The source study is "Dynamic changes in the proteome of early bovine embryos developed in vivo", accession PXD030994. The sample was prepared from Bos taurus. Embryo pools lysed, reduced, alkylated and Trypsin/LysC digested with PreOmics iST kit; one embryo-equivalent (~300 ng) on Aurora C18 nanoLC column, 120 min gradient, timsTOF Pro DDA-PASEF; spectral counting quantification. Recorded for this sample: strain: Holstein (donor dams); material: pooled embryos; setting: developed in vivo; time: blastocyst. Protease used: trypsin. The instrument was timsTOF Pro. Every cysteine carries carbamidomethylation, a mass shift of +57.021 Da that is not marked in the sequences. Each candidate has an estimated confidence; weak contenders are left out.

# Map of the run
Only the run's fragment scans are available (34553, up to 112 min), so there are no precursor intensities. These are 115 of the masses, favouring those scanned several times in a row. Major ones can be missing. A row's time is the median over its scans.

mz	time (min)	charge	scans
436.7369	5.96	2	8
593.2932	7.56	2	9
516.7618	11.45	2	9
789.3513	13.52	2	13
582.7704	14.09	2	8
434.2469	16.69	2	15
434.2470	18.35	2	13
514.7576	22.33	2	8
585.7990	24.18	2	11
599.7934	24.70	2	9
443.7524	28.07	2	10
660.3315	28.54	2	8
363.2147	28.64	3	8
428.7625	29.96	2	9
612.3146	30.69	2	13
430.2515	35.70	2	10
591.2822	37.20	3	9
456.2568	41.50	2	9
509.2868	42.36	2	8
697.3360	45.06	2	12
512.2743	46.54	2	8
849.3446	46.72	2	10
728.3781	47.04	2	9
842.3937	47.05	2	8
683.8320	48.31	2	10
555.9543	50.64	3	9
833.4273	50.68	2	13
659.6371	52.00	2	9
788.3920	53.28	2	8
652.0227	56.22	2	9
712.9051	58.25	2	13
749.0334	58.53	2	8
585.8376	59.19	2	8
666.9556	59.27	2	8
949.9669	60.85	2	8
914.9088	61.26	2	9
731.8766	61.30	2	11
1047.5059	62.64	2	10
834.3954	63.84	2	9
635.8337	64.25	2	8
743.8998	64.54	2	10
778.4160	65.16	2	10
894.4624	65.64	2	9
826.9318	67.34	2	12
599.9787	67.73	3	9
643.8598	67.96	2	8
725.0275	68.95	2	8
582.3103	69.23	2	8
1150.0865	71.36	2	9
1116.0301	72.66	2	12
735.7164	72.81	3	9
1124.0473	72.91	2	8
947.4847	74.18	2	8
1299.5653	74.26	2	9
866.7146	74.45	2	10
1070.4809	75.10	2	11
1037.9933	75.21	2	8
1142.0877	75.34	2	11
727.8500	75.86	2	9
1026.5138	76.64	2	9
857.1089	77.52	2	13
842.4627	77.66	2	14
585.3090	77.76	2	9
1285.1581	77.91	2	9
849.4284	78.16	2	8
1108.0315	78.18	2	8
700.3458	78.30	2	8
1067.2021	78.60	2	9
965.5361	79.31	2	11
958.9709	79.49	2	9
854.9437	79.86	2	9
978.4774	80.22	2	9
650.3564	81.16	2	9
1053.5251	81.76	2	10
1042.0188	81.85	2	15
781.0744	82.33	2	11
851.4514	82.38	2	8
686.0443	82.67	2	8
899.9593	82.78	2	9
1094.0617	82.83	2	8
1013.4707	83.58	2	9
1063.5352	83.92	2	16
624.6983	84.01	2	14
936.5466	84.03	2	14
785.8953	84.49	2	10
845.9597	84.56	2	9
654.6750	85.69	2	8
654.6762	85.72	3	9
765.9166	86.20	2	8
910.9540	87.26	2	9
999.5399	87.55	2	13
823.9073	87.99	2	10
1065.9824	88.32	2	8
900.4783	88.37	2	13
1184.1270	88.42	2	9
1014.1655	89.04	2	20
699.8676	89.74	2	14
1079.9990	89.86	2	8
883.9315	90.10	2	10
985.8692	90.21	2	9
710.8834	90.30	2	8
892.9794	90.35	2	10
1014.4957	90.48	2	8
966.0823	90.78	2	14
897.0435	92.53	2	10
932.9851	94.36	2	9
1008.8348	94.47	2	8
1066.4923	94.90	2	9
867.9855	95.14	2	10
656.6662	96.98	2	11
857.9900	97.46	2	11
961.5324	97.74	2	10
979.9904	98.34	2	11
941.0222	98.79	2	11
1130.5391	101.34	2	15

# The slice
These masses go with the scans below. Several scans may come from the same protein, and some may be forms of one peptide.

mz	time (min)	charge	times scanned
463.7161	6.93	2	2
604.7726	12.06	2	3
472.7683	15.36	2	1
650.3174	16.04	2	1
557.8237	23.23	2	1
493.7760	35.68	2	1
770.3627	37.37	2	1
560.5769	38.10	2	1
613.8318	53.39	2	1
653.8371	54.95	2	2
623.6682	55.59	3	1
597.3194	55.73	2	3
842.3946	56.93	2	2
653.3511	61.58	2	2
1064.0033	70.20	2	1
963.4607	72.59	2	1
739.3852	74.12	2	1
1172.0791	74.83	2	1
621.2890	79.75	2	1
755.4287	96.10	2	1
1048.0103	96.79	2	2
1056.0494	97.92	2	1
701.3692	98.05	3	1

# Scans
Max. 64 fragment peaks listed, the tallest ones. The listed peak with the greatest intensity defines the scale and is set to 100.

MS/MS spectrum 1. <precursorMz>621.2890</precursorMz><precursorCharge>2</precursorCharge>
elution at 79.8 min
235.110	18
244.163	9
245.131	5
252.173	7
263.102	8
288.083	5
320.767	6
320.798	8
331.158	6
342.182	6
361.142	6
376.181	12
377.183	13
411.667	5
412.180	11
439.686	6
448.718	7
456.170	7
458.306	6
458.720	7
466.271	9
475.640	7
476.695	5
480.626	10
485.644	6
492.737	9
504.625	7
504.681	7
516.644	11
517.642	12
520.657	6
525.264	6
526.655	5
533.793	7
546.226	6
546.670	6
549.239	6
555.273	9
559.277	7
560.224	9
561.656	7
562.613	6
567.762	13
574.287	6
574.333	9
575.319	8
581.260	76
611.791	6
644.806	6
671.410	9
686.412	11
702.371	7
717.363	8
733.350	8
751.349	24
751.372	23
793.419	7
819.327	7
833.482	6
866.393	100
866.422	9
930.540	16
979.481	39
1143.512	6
Sequence: DFLDGLGFSDR (0.99)
Interpreted peaks:
m/z 866.393: y8
m/z 581.260: y5
m/z 979.481: y9
m/z 751.372: y7
m/z 235.110: a2
m/z 377.183: y3
m/z 376.181: b3
m/z 555.273: y10-NH3²⁺
m/z 263.102: b2
m/z 733.350: y7-H2O

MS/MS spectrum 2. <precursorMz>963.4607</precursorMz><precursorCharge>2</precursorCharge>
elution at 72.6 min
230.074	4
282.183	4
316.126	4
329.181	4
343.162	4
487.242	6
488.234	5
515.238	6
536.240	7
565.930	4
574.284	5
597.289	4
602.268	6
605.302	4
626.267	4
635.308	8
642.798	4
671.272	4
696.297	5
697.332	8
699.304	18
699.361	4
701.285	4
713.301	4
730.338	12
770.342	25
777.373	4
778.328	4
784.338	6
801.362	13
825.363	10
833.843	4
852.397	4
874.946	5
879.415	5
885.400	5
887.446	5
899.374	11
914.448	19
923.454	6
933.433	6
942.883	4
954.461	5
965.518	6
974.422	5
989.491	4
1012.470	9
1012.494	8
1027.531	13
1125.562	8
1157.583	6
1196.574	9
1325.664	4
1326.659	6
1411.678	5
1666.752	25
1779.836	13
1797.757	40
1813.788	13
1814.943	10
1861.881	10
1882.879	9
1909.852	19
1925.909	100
Sequence: LSQDASQALIEAYVDM[Oxidation]R (0.99)
Interpreted peaks:
m/z 1925.909: precursor
m/z 770.342: y6
m/z 914.448: b9
m/z 699.304: y5
m/z 801.362: b8
m/z 1027.531: b10
m/z 730.338: b7
m/z 899.374: y7
m/z 1196.574: y10
m/z 1012.470: y8
m/z 1125.562: y9
m/z 697.332: y12-H2O²⁺
m/z 635.308: y5-CH4SO
m/z 536.240: y4
m/z 487.242: a5
m/z 602.268: b6
m/z 784.338: b8-NH3
m/z 515.238: b5
m/z 954.461: precursor-H2O²⁺
m/z 1411.678: y12
m/z 713.301: b7-NH3
m/z 329.181: b3

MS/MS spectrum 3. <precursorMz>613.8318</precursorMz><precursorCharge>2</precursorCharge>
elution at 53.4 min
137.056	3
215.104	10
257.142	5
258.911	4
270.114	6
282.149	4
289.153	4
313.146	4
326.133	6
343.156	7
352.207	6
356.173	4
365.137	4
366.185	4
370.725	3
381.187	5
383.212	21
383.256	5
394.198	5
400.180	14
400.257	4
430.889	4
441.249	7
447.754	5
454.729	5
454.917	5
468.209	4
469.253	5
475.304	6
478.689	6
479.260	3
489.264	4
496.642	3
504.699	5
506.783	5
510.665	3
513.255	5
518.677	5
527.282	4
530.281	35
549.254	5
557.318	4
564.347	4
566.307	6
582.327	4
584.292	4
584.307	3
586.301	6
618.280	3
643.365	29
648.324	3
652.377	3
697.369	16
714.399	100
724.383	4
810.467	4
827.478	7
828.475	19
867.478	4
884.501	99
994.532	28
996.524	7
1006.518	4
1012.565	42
Sequence: DVQGLALFHAR (0.99)
Interpreted peaks:
m/z 714.399: y6
m/z 884.501: y8
m/z 1012.565: y9
m/z 530.281: y4
m/z 643.365: y5
m/z 383.212: y3
m/z 697.369: y6-NH3
m/z 400.180: b4
m/z 215.104: b2
m/z 343.156: b3
m/z 827.478: y7
m/z 326.133: b3-NH3
m/z 469.253: internal ALFH
m/z 506.783: y9²⁺
m/z 513.255: y4-NH3
m/z 366.185: y3-NH3
m/z 810.467: y7-NH3
m/z 867.478: y8-NH3
m/z 584.307: b6

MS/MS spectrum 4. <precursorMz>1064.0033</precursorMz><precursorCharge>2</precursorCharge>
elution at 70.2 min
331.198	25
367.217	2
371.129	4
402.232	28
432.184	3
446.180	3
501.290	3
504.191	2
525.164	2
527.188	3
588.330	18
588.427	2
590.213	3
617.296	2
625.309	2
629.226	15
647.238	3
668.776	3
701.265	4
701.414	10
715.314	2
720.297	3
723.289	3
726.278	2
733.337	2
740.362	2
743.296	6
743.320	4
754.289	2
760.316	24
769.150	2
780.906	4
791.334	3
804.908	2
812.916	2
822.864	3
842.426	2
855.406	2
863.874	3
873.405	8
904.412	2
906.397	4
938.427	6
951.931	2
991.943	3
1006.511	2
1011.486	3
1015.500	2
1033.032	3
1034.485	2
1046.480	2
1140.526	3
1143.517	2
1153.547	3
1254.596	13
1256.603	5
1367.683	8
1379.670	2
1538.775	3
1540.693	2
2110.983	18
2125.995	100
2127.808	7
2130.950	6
Sequence: DSWNSGIITM[Oxidation]M[Oxidation]SALSVAPSK (0.99)
Interpreted peaks:
m/z 402.232: y4
m/z 331.198: y3
m/z 760.316: b7
m/z 588.330: y6
m/z 629.226: b6-H2O
m/z 1254.596: y12
m/z 701.414: y7
m/z 873.405: b8
m/z 1367.683: y13
m/z 743.296: b7-NH3
m/z 371.129: b3-H2O
m/z 1153.547: y11
m/z 647.238: b6
m/z 590.213: b5
m/z 1006.511: y10
m/z 855.406: b8-H2O
m/z 812.916: y16²⁺

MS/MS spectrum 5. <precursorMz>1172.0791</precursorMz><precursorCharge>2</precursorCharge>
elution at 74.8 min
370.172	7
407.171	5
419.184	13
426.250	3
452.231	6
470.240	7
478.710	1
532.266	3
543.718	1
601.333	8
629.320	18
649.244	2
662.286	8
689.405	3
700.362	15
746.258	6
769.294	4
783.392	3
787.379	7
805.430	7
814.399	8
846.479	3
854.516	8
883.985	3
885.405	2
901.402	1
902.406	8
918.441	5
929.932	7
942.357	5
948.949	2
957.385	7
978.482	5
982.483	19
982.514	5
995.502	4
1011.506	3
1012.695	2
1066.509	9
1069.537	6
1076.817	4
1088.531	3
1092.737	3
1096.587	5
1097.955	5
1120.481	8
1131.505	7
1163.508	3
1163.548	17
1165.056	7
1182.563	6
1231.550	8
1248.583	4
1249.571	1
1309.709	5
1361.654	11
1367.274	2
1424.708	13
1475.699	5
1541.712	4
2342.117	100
Sequence: NVSSVLGFDSNQLPANAPIEDR (0.90)
Interpreted peaks:
m/z 982.483: y9
m/z 629.320: y5
m/z 1163.548: precursor-NH3²⁺
m/z 700.362: y6
m/z 1424.708: y13
m/z 419.184: y3
m/z 1361.654: b13
m/z 814.399: y7
m/z 902.406: b9-NH3
m/z 1231.550: b12-NH3
m/z 370.172: b4-H2O
m/z 787.379: b8-NH3
m/z 978.482: y18²⁺
m/z 1248.583: b12
m/z 532.266: y4

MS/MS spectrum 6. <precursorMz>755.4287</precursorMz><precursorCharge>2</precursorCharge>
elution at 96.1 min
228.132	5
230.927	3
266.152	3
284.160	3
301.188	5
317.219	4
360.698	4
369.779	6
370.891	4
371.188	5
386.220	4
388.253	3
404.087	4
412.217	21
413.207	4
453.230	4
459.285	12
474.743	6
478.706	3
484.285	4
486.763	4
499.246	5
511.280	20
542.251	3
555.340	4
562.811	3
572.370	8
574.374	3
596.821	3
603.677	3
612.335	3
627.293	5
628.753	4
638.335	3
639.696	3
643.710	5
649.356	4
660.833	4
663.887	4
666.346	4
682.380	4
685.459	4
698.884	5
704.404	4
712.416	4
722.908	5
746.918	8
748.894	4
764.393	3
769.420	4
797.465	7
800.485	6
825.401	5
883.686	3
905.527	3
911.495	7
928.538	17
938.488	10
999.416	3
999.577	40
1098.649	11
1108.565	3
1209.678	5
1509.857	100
Sequence: SPVQVAQDILAALGK (0.99)
Interpreted peaks:
m/z 1509.857: precursor
m/z 999.577: y10
m/z 412.217: b4
m/z 511.280: b5
m/z 928.538: y9
m/z 459.285: y5
m/z 1098.649: y11
m/z 938.488: b9
m/z 746.918: precursor-NH3²⁺
m/z 572.370: y6
m/z 800.485: y8
m/z 1209.678: y12-NH3
m/z 825.401: b8
m/z 555.340: y6-NH3
m/z 317.219: y3
m/z 685.459: y7
m/z 388.253: y4
m/z 266.152: b3-H2O
m/z 284.160: b3

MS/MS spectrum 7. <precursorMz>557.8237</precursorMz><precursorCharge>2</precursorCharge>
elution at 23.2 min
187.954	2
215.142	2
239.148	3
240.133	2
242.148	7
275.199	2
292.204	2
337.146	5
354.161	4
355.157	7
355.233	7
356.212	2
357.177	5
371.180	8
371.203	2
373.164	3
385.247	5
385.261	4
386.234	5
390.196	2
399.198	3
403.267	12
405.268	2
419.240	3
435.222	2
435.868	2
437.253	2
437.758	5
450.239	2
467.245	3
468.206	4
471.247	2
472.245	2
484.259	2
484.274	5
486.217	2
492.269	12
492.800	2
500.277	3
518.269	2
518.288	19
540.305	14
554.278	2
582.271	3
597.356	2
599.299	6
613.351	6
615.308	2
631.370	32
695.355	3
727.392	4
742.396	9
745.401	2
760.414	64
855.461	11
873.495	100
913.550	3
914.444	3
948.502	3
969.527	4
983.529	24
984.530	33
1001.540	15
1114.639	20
Sequence: LQLEIDQKK (0.99)
Interpreted peaks:
m/z 873.495: y7
m/z 760.414: y6
m/z 984.530: y8-NH3
m/z 631.370: y5
m/z 1114.639: precursor
m/z 518.288: y4
m/z 492.269: y8-H2O²⁺
m/z 403.267: y3
m/z 742.396: y6-H2O
m/z 355.233: b3
m/z 242.148: b2
m/z 386.234: y3-NH3
m/z 484.274: b4
m/z 467.245: b4-NH3
m/z 500.277: y4-H2O
m/z 695.355: b6-NH3
m/z 597.356: b5
m/z 486.217: internal EIDQ
m/z 437.253: y7²⁺
m/z 356.212: internal LEI

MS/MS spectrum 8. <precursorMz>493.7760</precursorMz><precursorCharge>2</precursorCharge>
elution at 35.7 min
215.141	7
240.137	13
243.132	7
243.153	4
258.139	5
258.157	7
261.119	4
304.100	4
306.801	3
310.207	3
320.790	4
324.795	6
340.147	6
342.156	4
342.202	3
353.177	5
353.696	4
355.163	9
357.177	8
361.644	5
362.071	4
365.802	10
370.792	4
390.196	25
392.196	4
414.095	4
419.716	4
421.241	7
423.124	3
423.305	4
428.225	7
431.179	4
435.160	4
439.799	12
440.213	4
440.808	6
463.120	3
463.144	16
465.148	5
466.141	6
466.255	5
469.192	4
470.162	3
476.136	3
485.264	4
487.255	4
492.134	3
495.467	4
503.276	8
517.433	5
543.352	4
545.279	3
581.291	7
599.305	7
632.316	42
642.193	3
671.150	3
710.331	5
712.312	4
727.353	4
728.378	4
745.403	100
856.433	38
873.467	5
Relative to scan 7, the neutral mass is about 128.10 Da lighter. Shifted by that mass: that scan's y4 to 390.196 (y3 here), y5 to 503.276 (y4 here), y6 to 632.316 (y5 here), y7 to 745.403 (y6 here).
Sequence: LQLEIDQK (0.99)
Interpreted peaks:
m/z 745.403: y6
m/z 632.316: y5
m/z 856.433: y7-NH3
m/z 390.196: y3
m/z 503.276: y4
m/z 243.132: internal LE
m/z 428.225: y7-H2O²⁺
m/z 258.139: y2-NH3
m/z 466.255: b4-H2O
m/z 873.467: y7
m/z 728.378: y6-NH3
m/z 485.264: precursor-NH3²⁺

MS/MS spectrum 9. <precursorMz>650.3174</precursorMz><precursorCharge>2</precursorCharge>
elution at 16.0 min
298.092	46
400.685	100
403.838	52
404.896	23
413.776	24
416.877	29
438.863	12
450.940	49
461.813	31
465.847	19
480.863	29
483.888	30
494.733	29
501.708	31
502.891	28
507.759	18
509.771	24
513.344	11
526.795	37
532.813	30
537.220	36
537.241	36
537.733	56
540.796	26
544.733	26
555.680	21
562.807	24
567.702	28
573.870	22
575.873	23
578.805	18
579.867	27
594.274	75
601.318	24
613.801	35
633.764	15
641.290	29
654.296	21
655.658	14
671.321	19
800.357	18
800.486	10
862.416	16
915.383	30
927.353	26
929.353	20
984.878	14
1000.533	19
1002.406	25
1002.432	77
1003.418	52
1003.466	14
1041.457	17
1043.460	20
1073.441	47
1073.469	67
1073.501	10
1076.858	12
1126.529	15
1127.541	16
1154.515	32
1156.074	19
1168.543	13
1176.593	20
Sequence: LLASDEHCNLK (0.99)
Interpreted peaks:
m/z 400.685: y6²⁺
m/z 1002.432: y8
m/z 1073.469: y9
m/z 537.241: y9²⁺
m/z 501.708: y8²⁺
m/z 915.383: y7
m/z 654.296: y5-NH3
m/z 671.321: y5
m/z 800.357: y6
m/z 1168.543: y10-H2O

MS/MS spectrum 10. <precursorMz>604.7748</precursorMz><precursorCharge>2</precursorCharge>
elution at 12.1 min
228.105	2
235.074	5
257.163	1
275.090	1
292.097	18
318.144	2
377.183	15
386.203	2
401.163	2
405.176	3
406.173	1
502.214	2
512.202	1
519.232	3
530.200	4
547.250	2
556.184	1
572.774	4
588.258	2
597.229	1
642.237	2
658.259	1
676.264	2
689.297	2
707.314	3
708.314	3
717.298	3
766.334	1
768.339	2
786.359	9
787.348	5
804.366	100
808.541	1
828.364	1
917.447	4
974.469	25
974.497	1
Sequence: SM[Oxidation]GLPTSDEQK (0.99)
Interpreted peaks:
m/z 804.366: y7
m/z 974.469: y9
m/z 292.097: b3
m/z 377.183: a4
m/z 786.359: y7-H2O
m/z 235.074: b2
m/z 572.774: precursor-CH4SO²⁺
m/z 917.447: y8
m/z 707.314: y6
m/z 405.176: b4
m/z 519.232: y4
m/z 318.144: internal M[Oxidation]GL
m/z 401.163: internal PTSD
m/z 588.258: y5-H2O
m/z 689.297: y6-H2O
m/z 502.214: y4-NH3
m/z 386.203: y3-H2O
m/z 658.259: internal PTSDEQ

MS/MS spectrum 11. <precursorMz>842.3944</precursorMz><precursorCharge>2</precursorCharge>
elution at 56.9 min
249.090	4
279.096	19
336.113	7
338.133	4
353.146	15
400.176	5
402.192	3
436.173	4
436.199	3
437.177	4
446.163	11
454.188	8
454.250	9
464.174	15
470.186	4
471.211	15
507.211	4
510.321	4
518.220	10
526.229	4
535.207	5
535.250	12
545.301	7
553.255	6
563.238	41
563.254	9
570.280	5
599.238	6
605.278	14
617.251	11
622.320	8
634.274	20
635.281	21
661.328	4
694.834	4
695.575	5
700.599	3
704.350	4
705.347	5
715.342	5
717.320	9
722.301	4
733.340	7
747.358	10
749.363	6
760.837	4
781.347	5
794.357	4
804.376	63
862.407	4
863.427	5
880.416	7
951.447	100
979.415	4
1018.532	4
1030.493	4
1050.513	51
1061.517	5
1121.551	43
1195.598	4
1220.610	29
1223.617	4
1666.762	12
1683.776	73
Sequence: YDGQVAVFGSDLQER (0.99)
Interpreted peaks:
m/z 951.447: y8
m/z 1683.776: precursor
m/z 804.376: y7
m/z 1050.513: y9
m/z 1121.551: y10
m/z 563.238: b5
m/z 1220.610: y11
m/z 634.274: b6
m/z 279.096: b2
m/z 464.174: b4
m/z 535.250: a5
m/z 446.163: b4-H2O
m/z 617.251: b6-NH3
m/z 747.358: y6
m/z 733.340: b7
m/z 545.301: y4
m/z 880.416: b8
m/z 336.113: b3
m/z 705.347: a7
m/z 715.342: b7-H2O
m/z 862.407: b8-H2O
m/z 694.834: y13-NH3²⁺

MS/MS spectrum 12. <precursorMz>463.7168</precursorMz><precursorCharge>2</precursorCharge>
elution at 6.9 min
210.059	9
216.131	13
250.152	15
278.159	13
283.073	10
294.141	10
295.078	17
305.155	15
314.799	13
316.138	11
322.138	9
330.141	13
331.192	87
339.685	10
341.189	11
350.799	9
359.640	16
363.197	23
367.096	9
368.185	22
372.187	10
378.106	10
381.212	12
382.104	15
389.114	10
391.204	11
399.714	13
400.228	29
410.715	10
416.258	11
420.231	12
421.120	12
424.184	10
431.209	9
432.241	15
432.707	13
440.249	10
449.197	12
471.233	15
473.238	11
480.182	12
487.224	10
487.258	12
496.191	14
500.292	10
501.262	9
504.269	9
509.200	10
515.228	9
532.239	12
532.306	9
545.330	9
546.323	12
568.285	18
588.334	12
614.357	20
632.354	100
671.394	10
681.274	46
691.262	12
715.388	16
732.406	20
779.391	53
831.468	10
Sequence: M[Oxidation]M[Oxidation]SLTPSK (0.99)
Interpreted peaks:
m/z 632.354: y6
m/z 331.192: y3
m/z 779.391: y7
m/z 614.357: y6-H2O
m/z 295.078: b2
m/z 715.388: y7-CH4SO
m/z 432.241: y4
m/z 382.104: b3
m/z 216.131: y2-H2O
m/z 532.239: b5-CH4SO
m/z 545.330: y5

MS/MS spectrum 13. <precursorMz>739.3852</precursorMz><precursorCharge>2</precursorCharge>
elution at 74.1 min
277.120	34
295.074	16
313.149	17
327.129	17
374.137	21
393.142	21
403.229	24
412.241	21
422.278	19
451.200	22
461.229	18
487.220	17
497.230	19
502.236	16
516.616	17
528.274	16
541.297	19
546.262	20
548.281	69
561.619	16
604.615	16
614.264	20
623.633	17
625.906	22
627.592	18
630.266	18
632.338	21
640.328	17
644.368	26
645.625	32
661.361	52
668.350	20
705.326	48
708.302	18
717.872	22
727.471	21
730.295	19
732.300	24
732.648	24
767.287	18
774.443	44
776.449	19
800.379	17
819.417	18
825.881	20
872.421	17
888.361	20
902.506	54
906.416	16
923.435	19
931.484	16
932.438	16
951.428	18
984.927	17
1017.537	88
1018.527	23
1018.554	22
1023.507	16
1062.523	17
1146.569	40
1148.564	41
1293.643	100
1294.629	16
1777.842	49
Sequence: LAFEDQILCLQK (0.99)
Interpreted peaks:
m/z 1293.643: y10
m/z 1017.537: y8
m/z 548.281: y4
m/z 902.506: y7
m/z 661.361: y5
m/z 774.443: y6
m/z 1146.569: y9
m/z 461.229: b4
m/z 800.379: b7-NH3

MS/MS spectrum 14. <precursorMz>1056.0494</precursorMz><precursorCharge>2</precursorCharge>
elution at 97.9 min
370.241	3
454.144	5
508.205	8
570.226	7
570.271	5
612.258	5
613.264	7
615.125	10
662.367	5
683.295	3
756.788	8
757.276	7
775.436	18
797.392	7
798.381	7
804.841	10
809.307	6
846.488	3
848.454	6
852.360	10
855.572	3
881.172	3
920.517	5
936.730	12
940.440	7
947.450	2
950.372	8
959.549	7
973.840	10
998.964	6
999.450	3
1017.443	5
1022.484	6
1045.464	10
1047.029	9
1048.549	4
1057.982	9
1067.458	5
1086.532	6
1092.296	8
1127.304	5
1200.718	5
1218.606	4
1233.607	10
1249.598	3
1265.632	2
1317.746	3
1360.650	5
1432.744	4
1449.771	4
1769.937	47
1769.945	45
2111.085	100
Sequence: NLNPEDIDQLIAISGMVIR (0.90)
Interpreted peaks:
m/z 1769.945: y16
m/z 775.436: y7
m/z 662.367: y6
m/z 1200.718: y11
m/z 1449.771: b13
m/z 1432.744: b13-NH3
m/z 846.488: y8
m/z 370.241: y3-NH3
m/z 683.295: b6
m/z 1265.632: b11

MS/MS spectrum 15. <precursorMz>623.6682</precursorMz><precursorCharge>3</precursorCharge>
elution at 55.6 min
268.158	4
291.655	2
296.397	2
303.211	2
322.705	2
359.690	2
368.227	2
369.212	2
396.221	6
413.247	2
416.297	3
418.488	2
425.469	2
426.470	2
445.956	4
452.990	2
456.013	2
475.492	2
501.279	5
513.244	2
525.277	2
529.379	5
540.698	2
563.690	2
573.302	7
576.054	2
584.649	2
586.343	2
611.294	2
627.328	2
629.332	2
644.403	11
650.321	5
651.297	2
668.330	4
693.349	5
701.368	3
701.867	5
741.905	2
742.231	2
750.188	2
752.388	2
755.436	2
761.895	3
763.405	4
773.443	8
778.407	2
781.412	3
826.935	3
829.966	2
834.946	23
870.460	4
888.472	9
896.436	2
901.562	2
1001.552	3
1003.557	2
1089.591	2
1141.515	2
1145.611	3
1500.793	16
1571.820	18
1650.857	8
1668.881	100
Sequence: SLPAVQQGSLDEDLIRK (0.99)
Interpreted peaks:
m/z 1668.881: y15
m/z 834.946: y15²⁺
m/z 1571.820: y14
m/z 1500.793: y13
m/z 644.403: y5
m/z 888.472: y7
m/z 1650.857: y15-H2O
m/z 773.443: y6
m/z 573.302: y10²⁺
m/z 396.221: internal PAVQ
m/z 529.379: y4
m/z 501.279: y8²⁺
m/z 701.867: y12²⁺ 13C
m/z 763.405: b8-H2O
m/z 870.460: y7-H2O
m/z 1001.552: y8
m/z 781.412: b8
m/z 701.368: y12²⁺
m/z 1145.611: y10
m/z 416.297: y3
m/z 303.211: y2
m/z 369.212: b4
m/z 741.905: y13-H2O²⁺
m/z 322.705: y5²⁺
m/z 755.436: y6-H2O

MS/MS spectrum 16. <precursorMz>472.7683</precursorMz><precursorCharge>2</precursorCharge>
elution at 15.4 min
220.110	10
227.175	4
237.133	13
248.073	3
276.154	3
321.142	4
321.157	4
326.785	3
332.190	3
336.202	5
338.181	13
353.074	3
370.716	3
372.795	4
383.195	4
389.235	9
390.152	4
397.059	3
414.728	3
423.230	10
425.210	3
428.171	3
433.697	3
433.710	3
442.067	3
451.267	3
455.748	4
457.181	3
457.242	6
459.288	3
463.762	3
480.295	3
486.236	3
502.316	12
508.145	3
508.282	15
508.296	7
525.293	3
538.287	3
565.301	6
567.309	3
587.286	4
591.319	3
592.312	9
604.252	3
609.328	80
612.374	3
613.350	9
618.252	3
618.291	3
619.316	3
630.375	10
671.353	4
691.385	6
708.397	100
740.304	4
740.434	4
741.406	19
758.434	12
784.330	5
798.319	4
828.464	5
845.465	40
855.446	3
Sequence: VHVTGIYR (0.99)
Interpreted peaks:
m/z 708.397: y6
m/z 609.328: y5
m/z 845.465: y7
m/z 508.282: y4
m/z 338.181: y2
m/z 237.133: b2
m/z 423.230: y7²⁺
m/z 592.312: y5-NH3
m/z 691.385: y6-NH3
m/z 336.202: b3
m/z 321.157: y2-NH3
m/z 463.762: precursor-H2O²⁺
m/z 451.267: y3
m/z 414.728: y7-NH3²⁺
m/z 591.319: y5-H2O

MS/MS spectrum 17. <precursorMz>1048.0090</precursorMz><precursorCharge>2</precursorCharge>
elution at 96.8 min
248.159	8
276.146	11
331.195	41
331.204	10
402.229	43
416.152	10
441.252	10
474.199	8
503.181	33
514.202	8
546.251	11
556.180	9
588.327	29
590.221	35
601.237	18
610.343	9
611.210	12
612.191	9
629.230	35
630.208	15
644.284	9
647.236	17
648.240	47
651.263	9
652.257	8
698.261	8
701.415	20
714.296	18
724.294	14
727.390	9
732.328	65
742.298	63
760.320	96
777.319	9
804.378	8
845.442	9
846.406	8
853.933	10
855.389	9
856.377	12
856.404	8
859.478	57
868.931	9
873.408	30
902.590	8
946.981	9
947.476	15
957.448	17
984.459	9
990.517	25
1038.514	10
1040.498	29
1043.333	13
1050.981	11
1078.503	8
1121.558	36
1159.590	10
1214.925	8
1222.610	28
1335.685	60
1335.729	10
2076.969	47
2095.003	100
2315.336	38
Against scan 4, the neutral mass is about 31.99 Da lighter. Recurring here: that scan's b5, b6, b7, b8, y3, y4, y6 and y7. Moved by the same mass: that scan's y11 to 1121.558, y12 to 1222.610, y13 to 1335.685.
Sequence: DSWNSGIITMMSALSVAPSK (0.99)
Interpreted peaks:
m/z 2095.003: precursor
m/z 760.320: b7
m/z 732.328: a7
m/z 742.298: b7-H2O
m/z 1335.685: y13
m/z 859.478: y9
m/z 402.229: y4
m/z 331.195: y3
m/z 1121.558: y11
m/z 590.221: b5
m/z 629.230: b6-H2O
m/z 503.181: b4
m/z 873.408: b8
m/z 588.327: y6
m/z 1222.610: y12
m/z 990.517: y10
m/z 701.415: y7
m/z 647.236: b6
m/z 630.208: b6-NH3
m/z 947.476: y18²⁺ 13C
m/z 856.377: b8-NH3
m/z 853.933: y17²⁺
m/z 845.442: y17-NH3²⁺
m/z 855.389: b8-H2O
m/z 946.981: y18²⁺

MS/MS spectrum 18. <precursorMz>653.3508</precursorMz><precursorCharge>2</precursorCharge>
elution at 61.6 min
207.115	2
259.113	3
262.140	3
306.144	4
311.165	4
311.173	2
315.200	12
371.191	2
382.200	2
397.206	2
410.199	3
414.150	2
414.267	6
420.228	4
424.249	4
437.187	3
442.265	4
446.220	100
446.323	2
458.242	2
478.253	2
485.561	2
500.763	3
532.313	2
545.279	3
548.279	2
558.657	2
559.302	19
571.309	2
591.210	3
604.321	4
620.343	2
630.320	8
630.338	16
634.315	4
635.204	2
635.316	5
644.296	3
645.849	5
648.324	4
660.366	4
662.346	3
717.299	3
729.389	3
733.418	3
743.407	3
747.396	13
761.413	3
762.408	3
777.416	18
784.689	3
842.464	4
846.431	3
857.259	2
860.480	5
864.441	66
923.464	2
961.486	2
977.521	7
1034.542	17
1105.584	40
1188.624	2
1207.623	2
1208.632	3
Sequence: VTAGISFAIPSDK (0.99)
Interpreted peaks:
m/z 446.220: y4
m/z 864.441: y8
m/z 1105.584: y11
m/z 559.302: y5
m/z 777.416: y7
m/z 1034.542: y10
m/z 630.338: y6
m/z 747.396: b8
m/z 977.521: y9
m/z 414.267: a5
m/z 860.480: b9
m/z 842.464: b9-H2O
m/z 424.249: b5-H2O
m/z 442.265: b5
m/z 306.144: internal SFA
m/z 846.431: y8-H2O
m/z 729.389: b8-H2O
m/z 262.140: y2
m/z 311.173: b4-H2O
m/z 1188.624: y12-H2O

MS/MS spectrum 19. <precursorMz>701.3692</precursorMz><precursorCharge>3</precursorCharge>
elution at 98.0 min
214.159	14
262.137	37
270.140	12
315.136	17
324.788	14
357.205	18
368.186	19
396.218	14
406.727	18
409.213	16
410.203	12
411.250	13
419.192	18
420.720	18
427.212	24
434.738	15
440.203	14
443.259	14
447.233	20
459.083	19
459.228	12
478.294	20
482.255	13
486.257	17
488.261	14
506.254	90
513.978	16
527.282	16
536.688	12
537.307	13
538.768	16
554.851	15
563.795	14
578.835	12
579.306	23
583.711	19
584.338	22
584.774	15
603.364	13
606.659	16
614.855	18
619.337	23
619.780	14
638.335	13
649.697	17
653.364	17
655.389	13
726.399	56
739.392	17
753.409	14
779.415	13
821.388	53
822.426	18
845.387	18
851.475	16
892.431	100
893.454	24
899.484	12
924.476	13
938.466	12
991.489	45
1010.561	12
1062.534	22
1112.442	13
Sequence: SLSPELVAAATAVADSLPFDK (0.90)
Interpreted peaks:
m/z 892.431: y8
m/z 506.254: y4
m/z 726.399: b7
m/z 821.388: y7
m/z 991.489: y9
m/z 262.137: y2
m/z 427.212: internal LSPE
m/z 619.337: y5
m/z 1062.534: y10
m/z 779.415: b8-H2O
m/z 270.140: b3-H2O

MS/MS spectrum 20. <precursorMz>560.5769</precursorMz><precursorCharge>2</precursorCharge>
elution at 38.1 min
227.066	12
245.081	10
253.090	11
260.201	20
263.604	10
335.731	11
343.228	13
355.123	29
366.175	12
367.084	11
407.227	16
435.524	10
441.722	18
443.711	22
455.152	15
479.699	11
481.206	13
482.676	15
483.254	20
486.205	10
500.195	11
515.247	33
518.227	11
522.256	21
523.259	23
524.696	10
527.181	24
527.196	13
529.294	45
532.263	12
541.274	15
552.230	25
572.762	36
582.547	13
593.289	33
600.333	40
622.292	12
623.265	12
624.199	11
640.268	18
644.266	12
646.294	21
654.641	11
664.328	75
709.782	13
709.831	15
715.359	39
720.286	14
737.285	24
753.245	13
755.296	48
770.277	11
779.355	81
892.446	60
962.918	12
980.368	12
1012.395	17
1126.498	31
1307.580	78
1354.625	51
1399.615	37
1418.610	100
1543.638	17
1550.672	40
Sequence: no peptide assigned

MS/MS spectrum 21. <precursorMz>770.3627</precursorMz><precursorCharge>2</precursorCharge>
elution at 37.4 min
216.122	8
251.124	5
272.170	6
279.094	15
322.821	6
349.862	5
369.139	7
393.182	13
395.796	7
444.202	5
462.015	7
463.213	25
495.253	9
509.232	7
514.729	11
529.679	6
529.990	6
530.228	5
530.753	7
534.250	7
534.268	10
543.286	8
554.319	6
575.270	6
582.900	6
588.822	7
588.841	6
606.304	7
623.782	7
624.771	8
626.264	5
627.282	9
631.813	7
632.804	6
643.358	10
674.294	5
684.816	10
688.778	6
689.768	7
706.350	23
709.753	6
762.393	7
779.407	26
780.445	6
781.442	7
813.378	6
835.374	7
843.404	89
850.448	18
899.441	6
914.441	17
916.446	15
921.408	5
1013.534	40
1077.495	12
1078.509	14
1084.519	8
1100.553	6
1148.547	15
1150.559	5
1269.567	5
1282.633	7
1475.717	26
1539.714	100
Sequence: DYIAYAHSTVM[Oxidation]PR (0.99)
Interpreted peaks:
m/z 1539.714: precursor
m/z 843.404: y7
m/z 779.407: y7-CH4SO
m/z 463.213: b4
m/z 706.350: y6
m/z 850.448: y8-CH4SO
m/z 914.441: y8
m/z 1148.547: y10
m/z 279.094: b2
m/z 1077.495: y9
m/z 530.753: y9-NH3²⁺
m/z 272.170: y2
m/z 674.294: b12-H2O²⁺
m/z 626.264: b5
m/z 921.408: b8

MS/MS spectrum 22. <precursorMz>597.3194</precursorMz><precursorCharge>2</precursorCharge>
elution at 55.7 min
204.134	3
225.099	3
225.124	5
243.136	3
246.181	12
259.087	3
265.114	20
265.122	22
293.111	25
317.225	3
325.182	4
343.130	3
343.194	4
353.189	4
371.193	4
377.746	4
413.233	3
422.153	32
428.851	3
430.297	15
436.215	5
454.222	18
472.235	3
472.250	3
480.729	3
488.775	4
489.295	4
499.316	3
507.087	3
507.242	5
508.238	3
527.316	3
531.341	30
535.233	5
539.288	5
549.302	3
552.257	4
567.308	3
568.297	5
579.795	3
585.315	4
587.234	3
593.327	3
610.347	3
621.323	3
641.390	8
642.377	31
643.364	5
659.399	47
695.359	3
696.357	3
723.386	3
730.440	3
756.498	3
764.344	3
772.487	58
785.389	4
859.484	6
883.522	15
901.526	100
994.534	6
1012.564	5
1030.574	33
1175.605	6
Sequence: YEELRVTAGR (0.60)
Interpreted peaks:
m/z 901.526: y8
m/z 772.487: y7
m/z 659.399: y6
m/z 1030.574: y9
m/z 422.153: b3
m/z 642.377: y6-NH3
m/z 293.111: b2
m/z 265.122: a2
m/z 883.522: y8-H2O
m/z 641.390: y6-H2O
m/z 225.124: internal EL-H2O
m/z 1012.564: y9-H2O
m/z 535.233: b4
m/z 243.136: internal EL

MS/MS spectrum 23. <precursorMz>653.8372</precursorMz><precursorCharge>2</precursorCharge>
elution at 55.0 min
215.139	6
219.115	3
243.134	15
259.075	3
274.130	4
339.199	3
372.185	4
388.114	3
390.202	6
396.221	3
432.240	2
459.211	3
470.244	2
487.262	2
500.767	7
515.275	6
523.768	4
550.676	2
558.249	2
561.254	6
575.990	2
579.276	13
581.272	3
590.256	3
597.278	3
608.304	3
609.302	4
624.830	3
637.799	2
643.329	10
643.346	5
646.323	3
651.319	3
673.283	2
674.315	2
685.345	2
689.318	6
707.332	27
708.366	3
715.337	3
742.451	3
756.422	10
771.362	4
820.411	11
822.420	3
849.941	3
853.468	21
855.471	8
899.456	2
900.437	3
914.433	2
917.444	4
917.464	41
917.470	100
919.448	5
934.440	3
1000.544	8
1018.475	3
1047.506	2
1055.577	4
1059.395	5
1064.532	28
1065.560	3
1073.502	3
Sequence: ELFPIQM[Oxidation]EGVK (0.99)
Interpreted peaks:
m/z 917.470: y8
m/z 1064.532: y9
m/z 707.332: y6
m/z 853.468: y8-CH4SO
m/z 243.134: b2
m/z 579.276: y5
m/z 820.411: y7
m/z 756.422: y7-CH4SO
m/z 1000.544: y9-CH4SO
m/z 515.275: y5-CH4SO
m/z 215.139: a2
m/z 390.202: b3
m/z 689.318: y6-H2O
m/z 372.185: b3-H2O
m/z 523.768: y9-H2O²⁺
m/z 339.199: internal PIQ
m/z 900.437: y8-NH3
m/z 432.240: y4
m/z 899.456: y8-H2O
m/z 1047.506: y9-NH3
m/z 487.262: b4

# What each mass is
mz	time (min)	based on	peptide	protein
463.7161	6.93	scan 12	M[Oxidation]M[Oxidation]SLTPSK	HTRA1
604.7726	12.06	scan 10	SM[Oxidation]GLPTSDEQK	NUDC
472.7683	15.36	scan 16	VHVTGIYR	MCM4
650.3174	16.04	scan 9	LLASDEHCNLK	MYOM1
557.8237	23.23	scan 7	LQLEIDQKK	NUDC
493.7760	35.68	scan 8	LQLEIDQK	NUDC
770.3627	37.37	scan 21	DYIAYAHSTVM[Oxidation]PR	MCM4
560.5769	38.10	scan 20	unassigned	-
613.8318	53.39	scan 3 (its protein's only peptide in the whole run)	DVQGLALFHAR	PLA2G3 (rests on one peptide)
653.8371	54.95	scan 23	ELFPIQM[Oxidation]EGVK	TOMM40
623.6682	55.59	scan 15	SLPAVQQGSLDEDLIRK	UBA1
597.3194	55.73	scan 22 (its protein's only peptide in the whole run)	YEELRVTAGR (uncertain)	KRT6B (or a close relative), if the peptide is right (rests on one peptide)
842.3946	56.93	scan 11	YDGQVAVFGSDLQER	UBA1
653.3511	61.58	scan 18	VTAGISFAIPSDK	HTRA1
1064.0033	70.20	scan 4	DSWNSGIITM[Oxidation]M[Oxidation]SALSVAPSK	MICOS13
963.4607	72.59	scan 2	LSQDASQALIEAYVDM[Oxidation]R	MCM4
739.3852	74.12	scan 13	LAFEDQILCLQK	GCC2
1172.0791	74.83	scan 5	NVSSVLGFDSNQLPANAPIEDR	PDP1
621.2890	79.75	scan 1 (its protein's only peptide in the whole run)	DFLDGLGFSDR	TYMS (rests on one peptide)
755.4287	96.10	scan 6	SPVQVAQDILAALGK	DHRS7B
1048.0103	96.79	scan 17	DSWNSGIITMMSALSVAPSK	MICOS13
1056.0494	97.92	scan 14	NLNPEDIDQLIAISGMVIR	MCM4
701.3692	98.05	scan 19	SLSPELVAAATAVADSLPFDK	MRPS31

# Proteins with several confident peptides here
- Scans 2, 14, 16 and 21: 4 peptides of DNA replication licensing factor MCM4 (MCM4, A0AAA9S1P6). These scans cover residues 295-313, 410-417 and 711-740 of its 885 residues.
- Scans 7, 8 and 10: 3 peptides of Nuclear migration protein nudC (NUDC, Q17QG2). These scans cover residues 115-123 and 299-309 of its 332 residues.
- Scans 11 and 15: 2 peptides of Ubiquitin-like modifier-activating enzyme 1 (UBA1, A3KMV5). These scans cover residues 369-385 and 451-465 of its 1058 residues.
- Scans 12 and 18: 2 peptides of Serine protease HTRA1 (HTRA1, F1N152). These scans cover residues 354-366 and 394-401 of its 487 residues.